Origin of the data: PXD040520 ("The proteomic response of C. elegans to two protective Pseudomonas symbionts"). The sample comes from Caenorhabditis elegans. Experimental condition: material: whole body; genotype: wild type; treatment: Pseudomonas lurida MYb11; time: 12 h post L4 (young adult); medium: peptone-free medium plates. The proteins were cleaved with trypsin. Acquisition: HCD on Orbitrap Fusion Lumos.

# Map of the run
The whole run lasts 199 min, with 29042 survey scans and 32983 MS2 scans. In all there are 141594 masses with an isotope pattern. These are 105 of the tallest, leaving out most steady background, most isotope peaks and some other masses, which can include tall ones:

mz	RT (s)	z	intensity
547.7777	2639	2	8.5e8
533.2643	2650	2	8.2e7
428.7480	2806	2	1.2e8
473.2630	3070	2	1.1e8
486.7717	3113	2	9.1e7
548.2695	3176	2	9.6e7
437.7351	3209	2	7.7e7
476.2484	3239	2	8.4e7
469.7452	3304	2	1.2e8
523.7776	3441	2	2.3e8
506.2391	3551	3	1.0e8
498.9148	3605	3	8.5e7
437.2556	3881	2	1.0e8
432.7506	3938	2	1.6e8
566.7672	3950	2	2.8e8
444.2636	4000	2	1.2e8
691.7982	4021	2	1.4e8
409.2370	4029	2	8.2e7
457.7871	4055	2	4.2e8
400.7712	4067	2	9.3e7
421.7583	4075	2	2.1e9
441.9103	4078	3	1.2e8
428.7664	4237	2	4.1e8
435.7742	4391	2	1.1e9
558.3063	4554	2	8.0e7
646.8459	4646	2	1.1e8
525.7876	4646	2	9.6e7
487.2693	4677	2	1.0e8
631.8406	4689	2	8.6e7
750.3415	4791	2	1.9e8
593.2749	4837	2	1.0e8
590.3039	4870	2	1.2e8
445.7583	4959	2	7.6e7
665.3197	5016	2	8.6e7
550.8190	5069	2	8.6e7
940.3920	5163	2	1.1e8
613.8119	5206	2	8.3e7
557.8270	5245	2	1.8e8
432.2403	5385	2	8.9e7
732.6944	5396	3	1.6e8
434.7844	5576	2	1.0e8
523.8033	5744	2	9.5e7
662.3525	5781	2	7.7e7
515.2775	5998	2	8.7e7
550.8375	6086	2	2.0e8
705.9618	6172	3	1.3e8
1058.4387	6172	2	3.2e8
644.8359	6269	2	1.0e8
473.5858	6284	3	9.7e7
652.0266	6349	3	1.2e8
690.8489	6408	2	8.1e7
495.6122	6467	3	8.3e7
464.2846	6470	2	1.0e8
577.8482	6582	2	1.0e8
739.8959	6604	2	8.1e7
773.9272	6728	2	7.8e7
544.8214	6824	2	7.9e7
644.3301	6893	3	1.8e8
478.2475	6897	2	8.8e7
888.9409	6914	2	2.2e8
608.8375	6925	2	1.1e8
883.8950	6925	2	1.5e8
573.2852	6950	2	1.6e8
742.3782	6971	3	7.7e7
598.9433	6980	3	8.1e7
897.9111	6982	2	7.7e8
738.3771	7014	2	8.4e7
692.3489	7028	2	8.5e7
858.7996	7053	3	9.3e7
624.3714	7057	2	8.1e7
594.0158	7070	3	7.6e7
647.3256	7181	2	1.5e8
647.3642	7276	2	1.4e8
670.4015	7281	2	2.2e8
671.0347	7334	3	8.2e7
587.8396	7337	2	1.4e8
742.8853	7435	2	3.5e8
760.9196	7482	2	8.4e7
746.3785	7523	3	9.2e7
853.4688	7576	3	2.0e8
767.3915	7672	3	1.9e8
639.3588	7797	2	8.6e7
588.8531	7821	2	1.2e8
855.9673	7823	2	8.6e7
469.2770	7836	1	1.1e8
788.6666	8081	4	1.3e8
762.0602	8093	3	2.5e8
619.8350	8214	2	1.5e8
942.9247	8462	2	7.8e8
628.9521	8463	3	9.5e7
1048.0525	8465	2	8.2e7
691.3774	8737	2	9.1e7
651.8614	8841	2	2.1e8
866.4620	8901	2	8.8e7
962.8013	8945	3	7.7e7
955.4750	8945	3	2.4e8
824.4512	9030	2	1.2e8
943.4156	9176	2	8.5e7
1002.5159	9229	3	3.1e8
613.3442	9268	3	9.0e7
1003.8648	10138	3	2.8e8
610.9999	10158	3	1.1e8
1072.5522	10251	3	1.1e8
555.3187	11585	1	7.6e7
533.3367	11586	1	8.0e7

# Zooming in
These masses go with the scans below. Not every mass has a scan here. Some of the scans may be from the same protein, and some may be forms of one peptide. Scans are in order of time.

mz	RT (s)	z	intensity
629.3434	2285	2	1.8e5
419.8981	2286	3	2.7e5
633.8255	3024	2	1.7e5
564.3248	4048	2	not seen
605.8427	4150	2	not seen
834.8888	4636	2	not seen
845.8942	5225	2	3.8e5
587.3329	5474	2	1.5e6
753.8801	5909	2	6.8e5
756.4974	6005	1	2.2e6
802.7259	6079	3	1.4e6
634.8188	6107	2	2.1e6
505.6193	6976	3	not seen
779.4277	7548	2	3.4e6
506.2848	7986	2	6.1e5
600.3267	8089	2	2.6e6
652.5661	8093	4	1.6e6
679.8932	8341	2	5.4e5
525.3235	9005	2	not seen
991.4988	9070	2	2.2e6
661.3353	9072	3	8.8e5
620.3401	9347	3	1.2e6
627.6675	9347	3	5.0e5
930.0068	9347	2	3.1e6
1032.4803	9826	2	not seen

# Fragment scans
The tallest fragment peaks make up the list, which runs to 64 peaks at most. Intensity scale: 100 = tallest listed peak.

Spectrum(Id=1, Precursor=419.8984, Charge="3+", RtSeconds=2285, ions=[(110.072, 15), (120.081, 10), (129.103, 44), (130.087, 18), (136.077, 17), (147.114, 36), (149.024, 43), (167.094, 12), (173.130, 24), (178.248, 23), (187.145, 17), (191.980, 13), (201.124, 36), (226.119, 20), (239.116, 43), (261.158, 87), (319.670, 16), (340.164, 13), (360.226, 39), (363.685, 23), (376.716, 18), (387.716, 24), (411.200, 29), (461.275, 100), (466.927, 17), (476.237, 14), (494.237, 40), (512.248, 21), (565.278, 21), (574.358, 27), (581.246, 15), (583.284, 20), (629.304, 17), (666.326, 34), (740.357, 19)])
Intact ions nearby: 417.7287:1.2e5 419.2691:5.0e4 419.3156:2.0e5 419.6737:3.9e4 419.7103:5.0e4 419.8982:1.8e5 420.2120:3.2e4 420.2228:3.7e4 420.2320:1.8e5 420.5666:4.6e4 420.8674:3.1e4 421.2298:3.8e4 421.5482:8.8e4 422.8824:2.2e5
Matched peaks:
immonium H	110.072
y1-H2O	129.103
y1-NH3	130.087
y1	147.114
int TV-CO	173.130
int TV	201.124
b2	239.116
y2	261.158
b3	340.164
y3	360.226
b4	411.200
y4	461.275
b5-H2O	494.237
b5	512.248
b6-H2O	565.278
y5	574.358
b6	583.284
b7-H2O	666.326
Top hit: THTATATITVNK (very strong, 99%)

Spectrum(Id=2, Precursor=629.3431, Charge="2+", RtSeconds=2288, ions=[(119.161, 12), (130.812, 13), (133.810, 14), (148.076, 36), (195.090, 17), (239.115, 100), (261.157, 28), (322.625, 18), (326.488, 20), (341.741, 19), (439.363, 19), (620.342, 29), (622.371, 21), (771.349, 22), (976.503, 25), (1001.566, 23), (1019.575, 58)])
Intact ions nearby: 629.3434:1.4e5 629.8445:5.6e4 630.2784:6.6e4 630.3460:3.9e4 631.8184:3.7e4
Matched peaks:
b2	239.115
y2	261.157
parent-H2O++	620.342
y10-H2O	1001.566
y10	1019.575
Top hit: THTATATITVNK (weak, 60%)

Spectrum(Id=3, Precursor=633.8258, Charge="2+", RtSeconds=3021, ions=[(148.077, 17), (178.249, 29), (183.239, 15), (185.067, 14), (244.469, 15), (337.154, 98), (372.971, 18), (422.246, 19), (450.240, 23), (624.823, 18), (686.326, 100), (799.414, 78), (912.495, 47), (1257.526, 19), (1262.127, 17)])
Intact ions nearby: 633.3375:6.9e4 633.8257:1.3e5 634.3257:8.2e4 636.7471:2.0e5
Matched peaks:
b3-H2O	337.154
b4-H2O	450.240
parent-H2O++	624.823
y6	686.326
y7	799.414
y8	912.495
Top hit: EPQLITEGHSR (strong, 90%)

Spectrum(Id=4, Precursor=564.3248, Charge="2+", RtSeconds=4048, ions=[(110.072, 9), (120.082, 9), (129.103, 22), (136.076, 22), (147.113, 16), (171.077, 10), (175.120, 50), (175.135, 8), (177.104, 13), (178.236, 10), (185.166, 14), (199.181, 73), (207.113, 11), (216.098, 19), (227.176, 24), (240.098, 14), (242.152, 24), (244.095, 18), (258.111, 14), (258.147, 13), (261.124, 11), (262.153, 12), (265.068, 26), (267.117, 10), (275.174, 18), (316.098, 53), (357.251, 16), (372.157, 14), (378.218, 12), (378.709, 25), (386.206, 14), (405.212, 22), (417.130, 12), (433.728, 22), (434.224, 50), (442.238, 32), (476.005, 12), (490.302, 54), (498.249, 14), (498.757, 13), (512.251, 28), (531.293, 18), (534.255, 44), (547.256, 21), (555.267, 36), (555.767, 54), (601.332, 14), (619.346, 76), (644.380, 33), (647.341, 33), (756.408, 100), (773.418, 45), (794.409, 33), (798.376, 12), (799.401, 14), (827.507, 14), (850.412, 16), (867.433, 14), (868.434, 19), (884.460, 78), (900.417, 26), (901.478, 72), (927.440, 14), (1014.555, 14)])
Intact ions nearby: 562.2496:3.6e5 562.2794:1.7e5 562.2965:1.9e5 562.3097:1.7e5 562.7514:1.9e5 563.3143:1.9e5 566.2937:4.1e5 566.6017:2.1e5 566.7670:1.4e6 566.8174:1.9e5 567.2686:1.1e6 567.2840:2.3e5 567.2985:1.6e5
Matched peaks:
y1-H2O	129.103
y1	147.113
a2	199.181
b2	227.176
y2-NH3	258.147
y2	275.174
y3-NH3	386.206
y7-H2O++	442.238
y4	531.293
y5	644.380
y6	773.418
y7-NH3	884.460
y7	901.478
y8	1014.555
Top hit: LLQELQQQK (very strong, 99%)

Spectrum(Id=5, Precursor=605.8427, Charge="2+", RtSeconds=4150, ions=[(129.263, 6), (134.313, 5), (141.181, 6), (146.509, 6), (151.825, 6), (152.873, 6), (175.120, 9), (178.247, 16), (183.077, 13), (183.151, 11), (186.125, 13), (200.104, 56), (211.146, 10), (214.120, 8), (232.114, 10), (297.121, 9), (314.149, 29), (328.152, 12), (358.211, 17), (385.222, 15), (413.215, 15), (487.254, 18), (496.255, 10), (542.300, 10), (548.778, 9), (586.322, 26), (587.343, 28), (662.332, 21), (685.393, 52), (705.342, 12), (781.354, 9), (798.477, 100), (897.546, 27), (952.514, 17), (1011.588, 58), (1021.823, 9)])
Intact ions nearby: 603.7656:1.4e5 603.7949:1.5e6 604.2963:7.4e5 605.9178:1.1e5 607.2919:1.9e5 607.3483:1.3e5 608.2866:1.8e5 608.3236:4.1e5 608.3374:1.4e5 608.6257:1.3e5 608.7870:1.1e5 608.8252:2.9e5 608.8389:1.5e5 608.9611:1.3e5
Matched peaks:
b2-NH3	183.077
int NV-CO	186.125
b2	200.104
int NV	214.120
b3-NH3	297.121
b3	314.149
y4	358.211
a4	385.222
b4	413.215
y5	487.254
y6	586.322
y7	685.393
y8	798.477
y9	897.546
y10	1011.588
Top hit: AQNVIVVEGGPK (very strong, 99%)

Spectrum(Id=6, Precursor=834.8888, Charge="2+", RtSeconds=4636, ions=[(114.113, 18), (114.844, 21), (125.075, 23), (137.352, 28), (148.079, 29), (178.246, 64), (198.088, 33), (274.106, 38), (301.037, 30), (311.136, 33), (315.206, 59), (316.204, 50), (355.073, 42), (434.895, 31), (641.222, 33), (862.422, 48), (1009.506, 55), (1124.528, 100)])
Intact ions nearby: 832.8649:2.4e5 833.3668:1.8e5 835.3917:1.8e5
Matched peaks:
b3-H2O	198.088
int SGE	274.106
y8	862.422
y9	1009.506
y10	1124.528
Top hit: ASGESLDFSQTEQAAK (weak, 60%)

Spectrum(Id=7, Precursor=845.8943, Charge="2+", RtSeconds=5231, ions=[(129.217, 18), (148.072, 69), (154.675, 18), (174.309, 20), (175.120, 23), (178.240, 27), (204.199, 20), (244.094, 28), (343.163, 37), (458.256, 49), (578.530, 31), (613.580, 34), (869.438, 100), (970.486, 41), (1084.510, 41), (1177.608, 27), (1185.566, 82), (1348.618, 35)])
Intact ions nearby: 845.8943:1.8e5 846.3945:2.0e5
Matched peaks:
y1	175.120
int NE	244.094
b3	343.163
y3	458.256
y7	869.438
y8	970.486
y9	1084.510
y10	1185.566
y11	1348.618
Top hit: VNEYTNTPNEAPWR (very strong, 99%)

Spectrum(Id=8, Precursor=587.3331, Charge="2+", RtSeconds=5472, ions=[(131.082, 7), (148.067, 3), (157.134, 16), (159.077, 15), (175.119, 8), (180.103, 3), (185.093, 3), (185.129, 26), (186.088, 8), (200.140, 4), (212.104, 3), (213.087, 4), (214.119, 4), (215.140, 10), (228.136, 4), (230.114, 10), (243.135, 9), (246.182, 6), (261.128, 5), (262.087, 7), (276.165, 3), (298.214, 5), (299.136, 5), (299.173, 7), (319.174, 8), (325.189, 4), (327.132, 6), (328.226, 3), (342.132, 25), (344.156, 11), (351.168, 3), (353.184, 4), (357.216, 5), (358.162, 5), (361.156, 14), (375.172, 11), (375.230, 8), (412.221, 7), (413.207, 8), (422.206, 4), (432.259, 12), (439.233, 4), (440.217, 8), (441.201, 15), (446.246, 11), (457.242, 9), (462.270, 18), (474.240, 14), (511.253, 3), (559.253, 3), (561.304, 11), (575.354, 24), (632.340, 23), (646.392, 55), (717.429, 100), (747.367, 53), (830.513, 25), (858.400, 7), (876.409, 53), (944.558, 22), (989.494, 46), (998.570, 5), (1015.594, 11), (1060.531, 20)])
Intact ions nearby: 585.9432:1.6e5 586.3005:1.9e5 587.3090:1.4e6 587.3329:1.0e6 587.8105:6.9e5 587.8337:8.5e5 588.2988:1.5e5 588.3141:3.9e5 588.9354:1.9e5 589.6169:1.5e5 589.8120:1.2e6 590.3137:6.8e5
Matched peaks:
a2	131.082
b2	159.077
y1	175.119
int AN	186.088
int NL-CO	200.140
b3-H2O	212.104
int NL	228.136
b3	230.114
y2	276.165
int ANL	299.173
b4-NH3	327.132
b4	344.156
b5-H2O	439.233
b5-NH3	440.217
b5	457.242
y4	462.270
b6-NH3	511.253
y5	575.354
y6	646.392
y7	717.429
y8	830.513
y9	944.558
y10-NH3	998.570
y10	1015.594
Top hit: SAANLAALSVTR (very strong, 99%)
Probably mixed in: LALEDAEIGSR, 2+, precursor 587.31. Ions: b2 185.129, b3 298.214, y3 319.174, y4 432.259, y5 561.304, y6 632.340, y7 747.367, y8 876.409, y9 989.494, y10 1060.531

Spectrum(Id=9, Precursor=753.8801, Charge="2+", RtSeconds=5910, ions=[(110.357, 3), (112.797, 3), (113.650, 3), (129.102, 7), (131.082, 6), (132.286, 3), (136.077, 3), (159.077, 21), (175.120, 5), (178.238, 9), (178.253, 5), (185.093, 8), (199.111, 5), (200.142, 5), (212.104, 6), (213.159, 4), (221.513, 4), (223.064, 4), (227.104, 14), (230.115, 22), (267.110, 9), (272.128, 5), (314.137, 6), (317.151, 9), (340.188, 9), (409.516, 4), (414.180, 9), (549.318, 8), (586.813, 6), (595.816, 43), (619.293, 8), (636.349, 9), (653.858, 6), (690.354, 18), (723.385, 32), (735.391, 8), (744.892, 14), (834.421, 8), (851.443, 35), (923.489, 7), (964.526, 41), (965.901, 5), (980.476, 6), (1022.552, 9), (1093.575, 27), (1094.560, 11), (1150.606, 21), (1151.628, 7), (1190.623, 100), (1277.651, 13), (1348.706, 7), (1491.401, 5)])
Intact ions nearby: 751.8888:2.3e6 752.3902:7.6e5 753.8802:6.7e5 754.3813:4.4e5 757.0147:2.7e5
Matched peaks:
a2	131.082
b2	159.077
y1	175.120
int SP	185.093
int PE-CO	199.111
b3-H2O	212.104
int PE	227.104
b3	230.115
int SPE	314.137
b4	317.151
int PEL	340.188
y4	549.318
y10-H2O++	586.813
y10++	595.816
y5	636.349
y6	723.385
y7-NH3	834.421
y7	851.443
y8	964.526
y9	1093.575
y10	1190.623
y11	1277.651
y12	1348.706
Top hit: SAASPELQSSFLNR (very strong, 99%)

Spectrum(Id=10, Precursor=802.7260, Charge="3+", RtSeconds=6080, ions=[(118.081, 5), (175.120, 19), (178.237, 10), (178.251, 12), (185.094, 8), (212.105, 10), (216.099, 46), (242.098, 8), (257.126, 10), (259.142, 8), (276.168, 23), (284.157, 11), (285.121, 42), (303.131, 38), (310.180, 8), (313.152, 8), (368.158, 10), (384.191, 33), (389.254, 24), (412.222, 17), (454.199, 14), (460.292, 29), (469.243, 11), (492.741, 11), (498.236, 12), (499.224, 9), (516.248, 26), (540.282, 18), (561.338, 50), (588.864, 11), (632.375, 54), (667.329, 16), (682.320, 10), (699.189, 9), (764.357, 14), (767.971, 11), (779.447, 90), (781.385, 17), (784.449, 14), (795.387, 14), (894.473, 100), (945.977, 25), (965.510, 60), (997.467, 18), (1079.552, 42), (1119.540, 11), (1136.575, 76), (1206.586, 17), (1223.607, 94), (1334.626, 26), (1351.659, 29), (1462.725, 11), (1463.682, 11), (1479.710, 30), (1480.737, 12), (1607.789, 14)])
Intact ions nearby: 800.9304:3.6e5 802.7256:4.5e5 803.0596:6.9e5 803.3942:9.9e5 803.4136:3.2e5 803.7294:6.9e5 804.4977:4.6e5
Matched peaks:
y1	175.120
int PS	185.094
int NP	212.105
b2	216.099
int QGA	257.126
y2-NH3	259.142
y2	276.168
b3-H2O	285.121
b3	303.131
b4-H2O	384.191
y3	389.254
int PSVQ	412.222
y4	460.292
int PSVQG	469.243
b5-H2O	498.236
b5	516.248
y10++	540.282
y5	561.338
y6	632.375
y13-H2O++	667.329
b7-H2O	682.320
y7	779.447
b8-H2O	781.385
y16-H2O++	795.387
y8	894.473
y19++	945.977
y9	965.510
y10	1079.552
y11-NH3	1119.540
y11	1136.575
y12-NH3	1206.586
y12	1223.607
y13	1351.659
y16	1607.789
Top hit: TNSVNPSVQGAQSGNADFATAITR (very strong, 99%)

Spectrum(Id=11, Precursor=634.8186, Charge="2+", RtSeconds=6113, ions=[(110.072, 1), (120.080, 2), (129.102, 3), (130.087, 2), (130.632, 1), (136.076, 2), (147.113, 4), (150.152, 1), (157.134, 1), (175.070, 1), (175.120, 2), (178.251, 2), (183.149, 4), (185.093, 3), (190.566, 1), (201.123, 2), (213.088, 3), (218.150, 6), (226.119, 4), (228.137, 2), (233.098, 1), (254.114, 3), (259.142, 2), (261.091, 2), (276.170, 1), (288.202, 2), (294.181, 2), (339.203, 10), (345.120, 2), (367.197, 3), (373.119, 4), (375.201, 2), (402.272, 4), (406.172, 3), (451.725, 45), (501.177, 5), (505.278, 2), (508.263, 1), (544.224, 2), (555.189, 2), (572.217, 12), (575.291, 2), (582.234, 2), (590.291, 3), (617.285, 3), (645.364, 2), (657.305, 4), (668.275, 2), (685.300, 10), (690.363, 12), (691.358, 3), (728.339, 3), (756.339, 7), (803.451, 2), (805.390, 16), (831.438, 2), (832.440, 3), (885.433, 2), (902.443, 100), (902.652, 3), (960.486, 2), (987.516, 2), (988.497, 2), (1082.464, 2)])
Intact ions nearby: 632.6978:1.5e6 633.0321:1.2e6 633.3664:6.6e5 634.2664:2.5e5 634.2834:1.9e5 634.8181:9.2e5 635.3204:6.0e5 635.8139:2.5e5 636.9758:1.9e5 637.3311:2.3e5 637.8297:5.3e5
Matched peaks:
y1-H2O	129.102
y1-NH3	130.087
y1	147.113
int PD-CO	185.093
y2-NH3	201.123
int PD	213.088
y2	218.150
a3	226.119
b3	254.114
a4	339.203
b4	367.197
int PDC(cam)	373.119
y4	402.272
y8++	451.725
int PDC(cam)Q	501.177
y9++	508.263
int PDC(cam)QA	572.217
int PDC(cam)QAL	685.300
y6	690.363
y7	805.390
y8	902.443
Top hit: (pyro)-QAALPDC(cam)QALAK (very strong, 99%)

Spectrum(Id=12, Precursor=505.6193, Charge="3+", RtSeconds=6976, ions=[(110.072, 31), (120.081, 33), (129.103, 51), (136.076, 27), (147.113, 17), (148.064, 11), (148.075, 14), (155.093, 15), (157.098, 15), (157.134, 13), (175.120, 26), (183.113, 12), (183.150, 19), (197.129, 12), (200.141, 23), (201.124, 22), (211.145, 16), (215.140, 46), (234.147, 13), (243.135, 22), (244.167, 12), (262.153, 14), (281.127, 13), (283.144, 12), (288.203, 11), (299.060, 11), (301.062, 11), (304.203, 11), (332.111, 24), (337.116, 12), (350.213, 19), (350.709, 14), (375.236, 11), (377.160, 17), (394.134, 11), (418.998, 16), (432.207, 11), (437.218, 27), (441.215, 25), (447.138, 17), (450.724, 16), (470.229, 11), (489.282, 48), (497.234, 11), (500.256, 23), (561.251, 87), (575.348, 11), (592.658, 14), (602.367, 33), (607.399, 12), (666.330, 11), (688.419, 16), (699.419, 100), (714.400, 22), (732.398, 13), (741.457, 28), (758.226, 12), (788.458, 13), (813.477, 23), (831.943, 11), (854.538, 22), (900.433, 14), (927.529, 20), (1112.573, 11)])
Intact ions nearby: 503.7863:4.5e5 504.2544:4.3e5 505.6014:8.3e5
Matched peaks: nothing assigned
Top hit: unassigned

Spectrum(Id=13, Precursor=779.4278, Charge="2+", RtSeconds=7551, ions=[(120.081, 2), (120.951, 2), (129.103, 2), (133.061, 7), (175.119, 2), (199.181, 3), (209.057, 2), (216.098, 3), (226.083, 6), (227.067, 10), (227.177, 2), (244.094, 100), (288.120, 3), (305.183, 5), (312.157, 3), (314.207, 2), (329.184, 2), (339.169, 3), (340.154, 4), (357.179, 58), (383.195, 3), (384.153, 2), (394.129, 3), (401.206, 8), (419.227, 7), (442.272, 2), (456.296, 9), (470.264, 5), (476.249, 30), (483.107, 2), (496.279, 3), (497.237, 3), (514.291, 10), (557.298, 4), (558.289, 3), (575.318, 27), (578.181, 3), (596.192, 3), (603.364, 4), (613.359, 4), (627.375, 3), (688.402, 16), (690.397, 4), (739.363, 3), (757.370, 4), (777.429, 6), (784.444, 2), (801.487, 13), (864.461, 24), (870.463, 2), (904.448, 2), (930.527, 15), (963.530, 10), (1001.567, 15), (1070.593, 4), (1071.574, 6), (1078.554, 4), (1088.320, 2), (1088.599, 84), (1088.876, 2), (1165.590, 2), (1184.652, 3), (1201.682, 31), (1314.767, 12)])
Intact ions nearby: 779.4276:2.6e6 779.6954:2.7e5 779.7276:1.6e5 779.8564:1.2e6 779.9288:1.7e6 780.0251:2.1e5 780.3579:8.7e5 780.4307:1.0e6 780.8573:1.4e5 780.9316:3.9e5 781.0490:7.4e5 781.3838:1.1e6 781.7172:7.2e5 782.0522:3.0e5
Matched peaks:
y1-H2O	129.103
int LI-CO	199.181
a2	216.098
b2-H2O	226.083
b2-NH3	227.067
int LI	227.177
b2	244.094
int SAE	288.120
y3	305.183
int LIS	314.207
a3	329.184
b3-H2O	339.169
b3-NH3	340.154
b3	357.179
int ISAE	401.206
y4	419.227
b4	470.264
y5	476.249
b5	557.298
y6-NH3	558.289
y6	575.318
y7	688.402
b7-H2O	739.363
b7	757.370
y8	801.487
b8	870.463
y9	930.527
y10	1001.567
y11-H2O	1070.593
y11-NH3	1071.574
y11	1088.599
y12-NH3	1184.652
y12	1201.682
y13	1314.767
Top hit: DQLISAELIVGNSAK (very strong, 99%)

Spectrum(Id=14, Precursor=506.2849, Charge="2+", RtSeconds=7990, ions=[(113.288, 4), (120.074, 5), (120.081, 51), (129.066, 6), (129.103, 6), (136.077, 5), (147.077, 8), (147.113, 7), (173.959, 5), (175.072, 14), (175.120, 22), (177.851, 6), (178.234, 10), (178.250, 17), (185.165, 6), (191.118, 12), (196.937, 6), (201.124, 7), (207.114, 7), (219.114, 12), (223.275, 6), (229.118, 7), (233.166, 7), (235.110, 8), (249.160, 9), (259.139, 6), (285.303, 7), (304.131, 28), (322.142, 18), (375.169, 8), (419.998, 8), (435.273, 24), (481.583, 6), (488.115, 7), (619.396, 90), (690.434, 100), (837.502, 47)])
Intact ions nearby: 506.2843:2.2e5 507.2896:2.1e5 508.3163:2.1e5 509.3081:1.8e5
Matched peaks:
immonium F	120.081
a2	147.077
b2	175.072
y1	175.120
int FA-CO	191.118
int SF-CO	207.114
int FA	219.114
int SF	235.110
b3-H2O	304.131
b3	322.142
b4-H2O	375.169
y3	435.273
y5	619.396
y6	690.434
y7	837.502
Top hit: SSFALALFR (strong, 90%)

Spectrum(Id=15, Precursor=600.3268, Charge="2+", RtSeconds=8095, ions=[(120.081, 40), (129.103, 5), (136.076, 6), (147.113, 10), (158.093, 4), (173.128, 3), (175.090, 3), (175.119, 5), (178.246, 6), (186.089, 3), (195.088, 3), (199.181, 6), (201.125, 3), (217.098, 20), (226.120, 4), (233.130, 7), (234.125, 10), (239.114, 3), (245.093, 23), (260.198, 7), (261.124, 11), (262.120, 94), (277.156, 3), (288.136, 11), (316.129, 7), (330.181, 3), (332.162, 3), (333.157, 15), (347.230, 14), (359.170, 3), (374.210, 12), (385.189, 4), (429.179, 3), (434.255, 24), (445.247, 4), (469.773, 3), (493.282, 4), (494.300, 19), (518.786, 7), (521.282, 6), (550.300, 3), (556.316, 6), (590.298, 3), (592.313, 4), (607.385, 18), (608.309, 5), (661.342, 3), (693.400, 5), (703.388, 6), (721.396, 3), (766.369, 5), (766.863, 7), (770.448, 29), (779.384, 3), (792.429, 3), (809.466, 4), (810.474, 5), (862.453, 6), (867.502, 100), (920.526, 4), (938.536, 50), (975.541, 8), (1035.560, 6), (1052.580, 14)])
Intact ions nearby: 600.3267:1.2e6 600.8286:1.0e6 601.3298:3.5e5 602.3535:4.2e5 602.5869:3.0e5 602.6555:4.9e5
Matched peaks:
immonium F	120.081
y1-H2O	129.103
immonium Y	136.076
y1	147.113
int NA-CO	158.093
int SL-CO	173.128
int NA	186.089
int SL	201.125
int PY-CO	233.130
a2	234.125
b2-NH3	245.093
y2	260.198
int PY	261.124
b2	262.120
int YL	277.156
b3-NH3	316.129
int APY	332.162
b3	333.157
y3	347.230
int PYL	374.210
y7++	434.255
int APYL	445.247
y8++	469.773
y4	494.300
y5	607.385
int PYLFS	608.309
int PYLFSL	721.396
y6	770.448
y7	867.502
y8-H2O	920.526
y8	938.536
y9-NH3	1035.560
y9	1052.580
Top hit: FNAPYLFSLK (very strong, 99%)

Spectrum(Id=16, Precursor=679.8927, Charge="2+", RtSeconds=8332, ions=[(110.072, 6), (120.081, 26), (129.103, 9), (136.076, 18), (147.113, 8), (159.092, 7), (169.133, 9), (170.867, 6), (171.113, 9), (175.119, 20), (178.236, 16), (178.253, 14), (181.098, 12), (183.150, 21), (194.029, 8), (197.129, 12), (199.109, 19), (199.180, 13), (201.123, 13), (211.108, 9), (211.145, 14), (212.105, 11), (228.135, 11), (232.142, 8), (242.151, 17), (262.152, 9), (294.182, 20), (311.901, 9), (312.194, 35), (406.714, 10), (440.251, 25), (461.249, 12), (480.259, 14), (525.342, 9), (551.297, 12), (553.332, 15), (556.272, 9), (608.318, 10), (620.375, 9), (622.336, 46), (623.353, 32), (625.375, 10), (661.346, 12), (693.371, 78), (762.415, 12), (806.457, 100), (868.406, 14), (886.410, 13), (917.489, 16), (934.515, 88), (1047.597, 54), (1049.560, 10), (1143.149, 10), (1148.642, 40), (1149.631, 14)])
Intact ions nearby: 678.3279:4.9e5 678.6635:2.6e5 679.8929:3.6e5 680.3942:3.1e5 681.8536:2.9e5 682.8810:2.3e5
Matched peaks:
immonium F	120.081
int PT-CO	171.113
y1	175.119
int PT-H2O	181.098
a2	183.150
int PT	199.109
b2	211.145
int LQ	242.151
y2	262.152
b3-H2O	294.182
b3	312.194
int PTLQ	440.251
y4	480.259
a5	525.342
y5	551.297
b5	553.332
y6	622.336
y12++	623.353
y7	693.371
y8	806.457
y9-NH3	917.489
y9	934.515
y10	1047.597
y11	1148.642
Top hit: LPTLQLAAAFASR (very strong, 99%)

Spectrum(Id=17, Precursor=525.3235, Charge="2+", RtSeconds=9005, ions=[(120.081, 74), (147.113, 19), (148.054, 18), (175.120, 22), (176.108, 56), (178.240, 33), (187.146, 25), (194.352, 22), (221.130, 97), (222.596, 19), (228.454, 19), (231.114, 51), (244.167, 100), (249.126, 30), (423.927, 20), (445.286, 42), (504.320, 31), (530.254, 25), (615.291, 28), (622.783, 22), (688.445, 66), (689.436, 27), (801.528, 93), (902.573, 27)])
Matched peaks:
immonium F	120.081
y1	147.113
a2	221.130
b2-H2O	231.114
y2	244.167
b2	249.126
int LAIF	445.286
y4	504.320
y6	688.445
y7	801.528
y8	902.573
Top hit: FTLAIFLPK (very strong, 99%)

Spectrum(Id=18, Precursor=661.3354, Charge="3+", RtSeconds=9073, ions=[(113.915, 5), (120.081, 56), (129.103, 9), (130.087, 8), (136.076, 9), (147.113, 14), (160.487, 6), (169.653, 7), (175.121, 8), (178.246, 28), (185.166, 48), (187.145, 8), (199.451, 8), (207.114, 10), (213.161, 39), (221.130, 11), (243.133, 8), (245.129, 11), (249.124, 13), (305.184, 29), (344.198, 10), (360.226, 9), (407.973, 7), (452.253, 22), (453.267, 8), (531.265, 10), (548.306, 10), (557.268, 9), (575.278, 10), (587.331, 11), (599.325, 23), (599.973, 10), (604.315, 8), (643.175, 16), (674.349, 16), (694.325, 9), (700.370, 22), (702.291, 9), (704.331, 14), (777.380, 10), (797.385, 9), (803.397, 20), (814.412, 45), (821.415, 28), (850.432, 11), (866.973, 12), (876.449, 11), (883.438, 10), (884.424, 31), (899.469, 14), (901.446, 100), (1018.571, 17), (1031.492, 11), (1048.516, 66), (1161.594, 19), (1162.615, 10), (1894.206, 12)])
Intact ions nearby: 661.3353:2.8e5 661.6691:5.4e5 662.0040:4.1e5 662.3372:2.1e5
Matched peaks:
immonium F	120.081
y1-H2O	129.103
y1-NH3	130.087
y1	147.113
a2	185.166
b2	213.161
int FT-CO	221.130
int EL	243.133
int FT	249.124
y3	305.184
b3	360.226
y4	452.253
y5	599.325
b7-H2O	674.349
y6	700.370
y7-NH3	797.385
b8-H2O	803.397
y7	814.412
b8	821.415
y8-H2O	883.438
y8-NH3	884.424
y8	901.446
y9-NH3	1031.492
y9	1048.516
y10	1161.594
Top hit: IVFTGSSELFSNTFFSAK (very strong, 99%)

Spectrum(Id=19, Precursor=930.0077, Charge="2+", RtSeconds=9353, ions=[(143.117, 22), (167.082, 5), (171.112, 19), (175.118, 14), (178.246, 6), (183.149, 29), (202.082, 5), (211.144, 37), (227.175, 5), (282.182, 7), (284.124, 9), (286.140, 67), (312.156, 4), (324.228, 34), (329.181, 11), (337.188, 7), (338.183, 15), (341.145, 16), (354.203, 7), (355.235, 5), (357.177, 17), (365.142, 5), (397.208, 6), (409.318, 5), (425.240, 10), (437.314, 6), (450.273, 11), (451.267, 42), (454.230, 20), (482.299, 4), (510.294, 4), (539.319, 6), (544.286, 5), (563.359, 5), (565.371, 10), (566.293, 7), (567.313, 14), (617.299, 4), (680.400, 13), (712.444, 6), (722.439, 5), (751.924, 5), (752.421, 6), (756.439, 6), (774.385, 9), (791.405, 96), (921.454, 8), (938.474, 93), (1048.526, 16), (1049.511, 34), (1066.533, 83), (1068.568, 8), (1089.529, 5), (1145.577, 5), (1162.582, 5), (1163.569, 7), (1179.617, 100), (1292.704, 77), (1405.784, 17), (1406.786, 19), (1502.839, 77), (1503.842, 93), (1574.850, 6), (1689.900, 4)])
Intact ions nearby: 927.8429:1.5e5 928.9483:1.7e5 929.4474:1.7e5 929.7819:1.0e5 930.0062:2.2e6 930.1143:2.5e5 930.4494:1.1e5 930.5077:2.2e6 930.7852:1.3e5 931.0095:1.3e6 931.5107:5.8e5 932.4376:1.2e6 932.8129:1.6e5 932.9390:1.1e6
Matched peaks:
a2	143.117
b2	171.112
y1	175.118
int PI-CO	183.149
int PI	211.144
int IL	227.175
int API	282.182
int DAP	284.124
b3	286.140
int PIL	324.228
a4	329.181
y2	338.183
int PQD	341.145
int LLQ	355.235
b4	357.177
int IDAP	397.208
int PILL	437.314
y3	451.267
b5	454.230
a6	539.319
int PILLQ	565.371
y4	566.293
b6	567.313
b7	680.400
int PILLQF	712.444
y12++	751.924
y12++ 13C	752.421
y6-NH3	774.385
y6	791.405
y7-NH3	921.454
y7	938.474
y8-H2O	1048.526
y8-NH3	1049.511
y8	1066.533
y9-NH3	1162.582
y9	1179.617
y10	1292.704
y11	1405.784
y11 13C	1406.786
y12	1502.839
y12 13C	1503.842
Top hit: GIDAPILLQFPQDIYR (very strong, 99%)

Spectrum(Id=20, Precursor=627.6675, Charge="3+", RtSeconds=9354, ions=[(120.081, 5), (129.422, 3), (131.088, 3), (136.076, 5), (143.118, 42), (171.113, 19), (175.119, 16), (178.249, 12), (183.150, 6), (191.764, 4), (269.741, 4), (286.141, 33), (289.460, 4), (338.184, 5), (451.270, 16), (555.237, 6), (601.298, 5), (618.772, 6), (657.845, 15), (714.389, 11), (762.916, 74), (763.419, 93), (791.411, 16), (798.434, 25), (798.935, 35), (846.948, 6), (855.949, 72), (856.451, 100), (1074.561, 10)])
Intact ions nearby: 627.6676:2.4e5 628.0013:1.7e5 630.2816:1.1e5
Relative to scan 19, this peptide measures about 21.98 Da heavier. The peaks in common include scan 19's b2, b3, y1, y2 and y3. Moved by the same mass, divided by the ion's charge: that scan's y12++ to 762.916.
Matched peaks:
immonium F	120.081
immonium Y	136.076
a2	143.118
b2	171.113
y1	175.119
b3	286.141
y2	338.184
y3	451.270
y9++	601.298
y10++	657.845
y11++	714.389
y12++	762.916
y12++ 13C	763.419
y13++	798.434
y13++ 13C	798.935
y14-H2O++	846.948
y14++	855.949
y14++ 13C	856.451
Top hit: GIDAPILLQFPQDIYR and a sodium ion in place of a proton (+21.982 Da), position not fixed by the fragments (strong, 90%)

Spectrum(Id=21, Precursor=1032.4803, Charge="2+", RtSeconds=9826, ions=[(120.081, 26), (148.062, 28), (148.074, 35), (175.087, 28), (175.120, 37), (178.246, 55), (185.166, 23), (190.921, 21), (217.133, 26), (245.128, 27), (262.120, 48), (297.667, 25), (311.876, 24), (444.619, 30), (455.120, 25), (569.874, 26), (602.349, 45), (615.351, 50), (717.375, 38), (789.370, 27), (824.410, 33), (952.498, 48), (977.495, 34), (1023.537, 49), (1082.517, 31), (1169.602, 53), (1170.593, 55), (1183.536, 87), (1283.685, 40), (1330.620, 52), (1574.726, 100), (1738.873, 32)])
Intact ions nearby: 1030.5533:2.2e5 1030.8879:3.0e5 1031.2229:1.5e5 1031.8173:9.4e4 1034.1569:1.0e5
Matched peaks:
immonium F	120.081
y1	175.120
b2	262.120
y4	602.349
y5	717.375
y8	1082.517
y9	1183.536
y10	1330.620
y12	1574.726
Top hit: FNLDPFFTYSDDQIWR (strong, 90%)

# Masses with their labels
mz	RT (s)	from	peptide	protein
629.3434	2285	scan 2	THTATATITVNK (uncertain)	Ribokinase (Q19133), if the peptide is right
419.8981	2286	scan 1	THTATATITVNK	Ribokinase (Q19133)
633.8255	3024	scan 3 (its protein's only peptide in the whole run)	EPQLITEGHSR	clp-1 (rests on one peptide)
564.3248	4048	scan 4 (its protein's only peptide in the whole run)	LLQELQQQK	exos-2 (rests on one peptide)
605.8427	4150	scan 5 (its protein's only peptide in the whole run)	AQNVIVVEGGPK	prp-3 (rests on one peptide)
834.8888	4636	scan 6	ASGESLDFSQTEQAAK (uncertain)	srp-2, if the peptide is right
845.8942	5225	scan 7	VNEYTNTPNEAPWR	mrp-7
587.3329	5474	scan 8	SAANLAALSVTR	Ribokinase (Q19133)
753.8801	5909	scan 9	SAASPELQSSFLNR	mrp-7
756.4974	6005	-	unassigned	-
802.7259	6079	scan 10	TNSVNPSVQGAQSGNADFATAITR	ostb-1
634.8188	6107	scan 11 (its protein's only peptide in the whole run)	(pyro)-QAALPDC(cam)QALAK	col-91 (rests on one peptide)
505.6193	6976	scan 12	unassigned	-
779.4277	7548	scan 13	DQLISAELIVGNSAK	ostb-1
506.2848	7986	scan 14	SSFALALFR	mrp-7
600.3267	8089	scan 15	FNAPYLFSLK	imp-2
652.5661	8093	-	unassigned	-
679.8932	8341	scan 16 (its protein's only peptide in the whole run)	LPTLQLAAAFASR	lin-40 (rests on one peptide)
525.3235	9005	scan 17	FTLAIFLPK	srp-2
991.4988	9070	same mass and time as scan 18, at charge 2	IVFTGSSELFSNTFFSAK	ostb-1
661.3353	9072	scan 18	IVFTGSSELFSNTFFSAK	ostb-1
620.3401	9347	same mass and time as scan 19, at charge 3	GIDAPILLQFPQDIYR	imp-2
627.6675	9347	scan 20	GIDAPILLQFPQDIYR and a sodium ion in place of a proton (+21.982 Da), position not fixed by the fragments	imp-2
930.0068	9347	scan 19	GIDAPILLQFPQDIYR	imp-2
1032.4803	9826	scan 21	FNLDPFFTYSDDQIWR	mrp-7

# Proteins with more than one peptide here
- Scans 1 and 8: 2 peptides of Ribokinase (CELE_F07A11.5, Q19133). These scans cover residues 94-105 and 281-292 of its 314 residues. Scan 2 may belong here too.
- Scans 7, 9, 14 and 21: 4 peptides of Multidrug resistance protein mrp-7 (mrp-7, Q9U2G5). These scans cover residues 204-217, 1253-1266, 1323-1331 and 1375-1390 of its 1525 residues.
- Scans 10, 13 and 18: 3 peptides of Dolichyl-diphosphooligosaccharide--protein glycosyltransferase 48 kDa subunit (ostb-1, P45971). These scans cover residues 155-169 and 233-274 of its 445 residues.
- Scans 15, 19 and 20: 2 peptides of Intramembrane protease 2 (imp-2, P49049). These scans cover residues 209-218 and 322-337 of its 468 residues.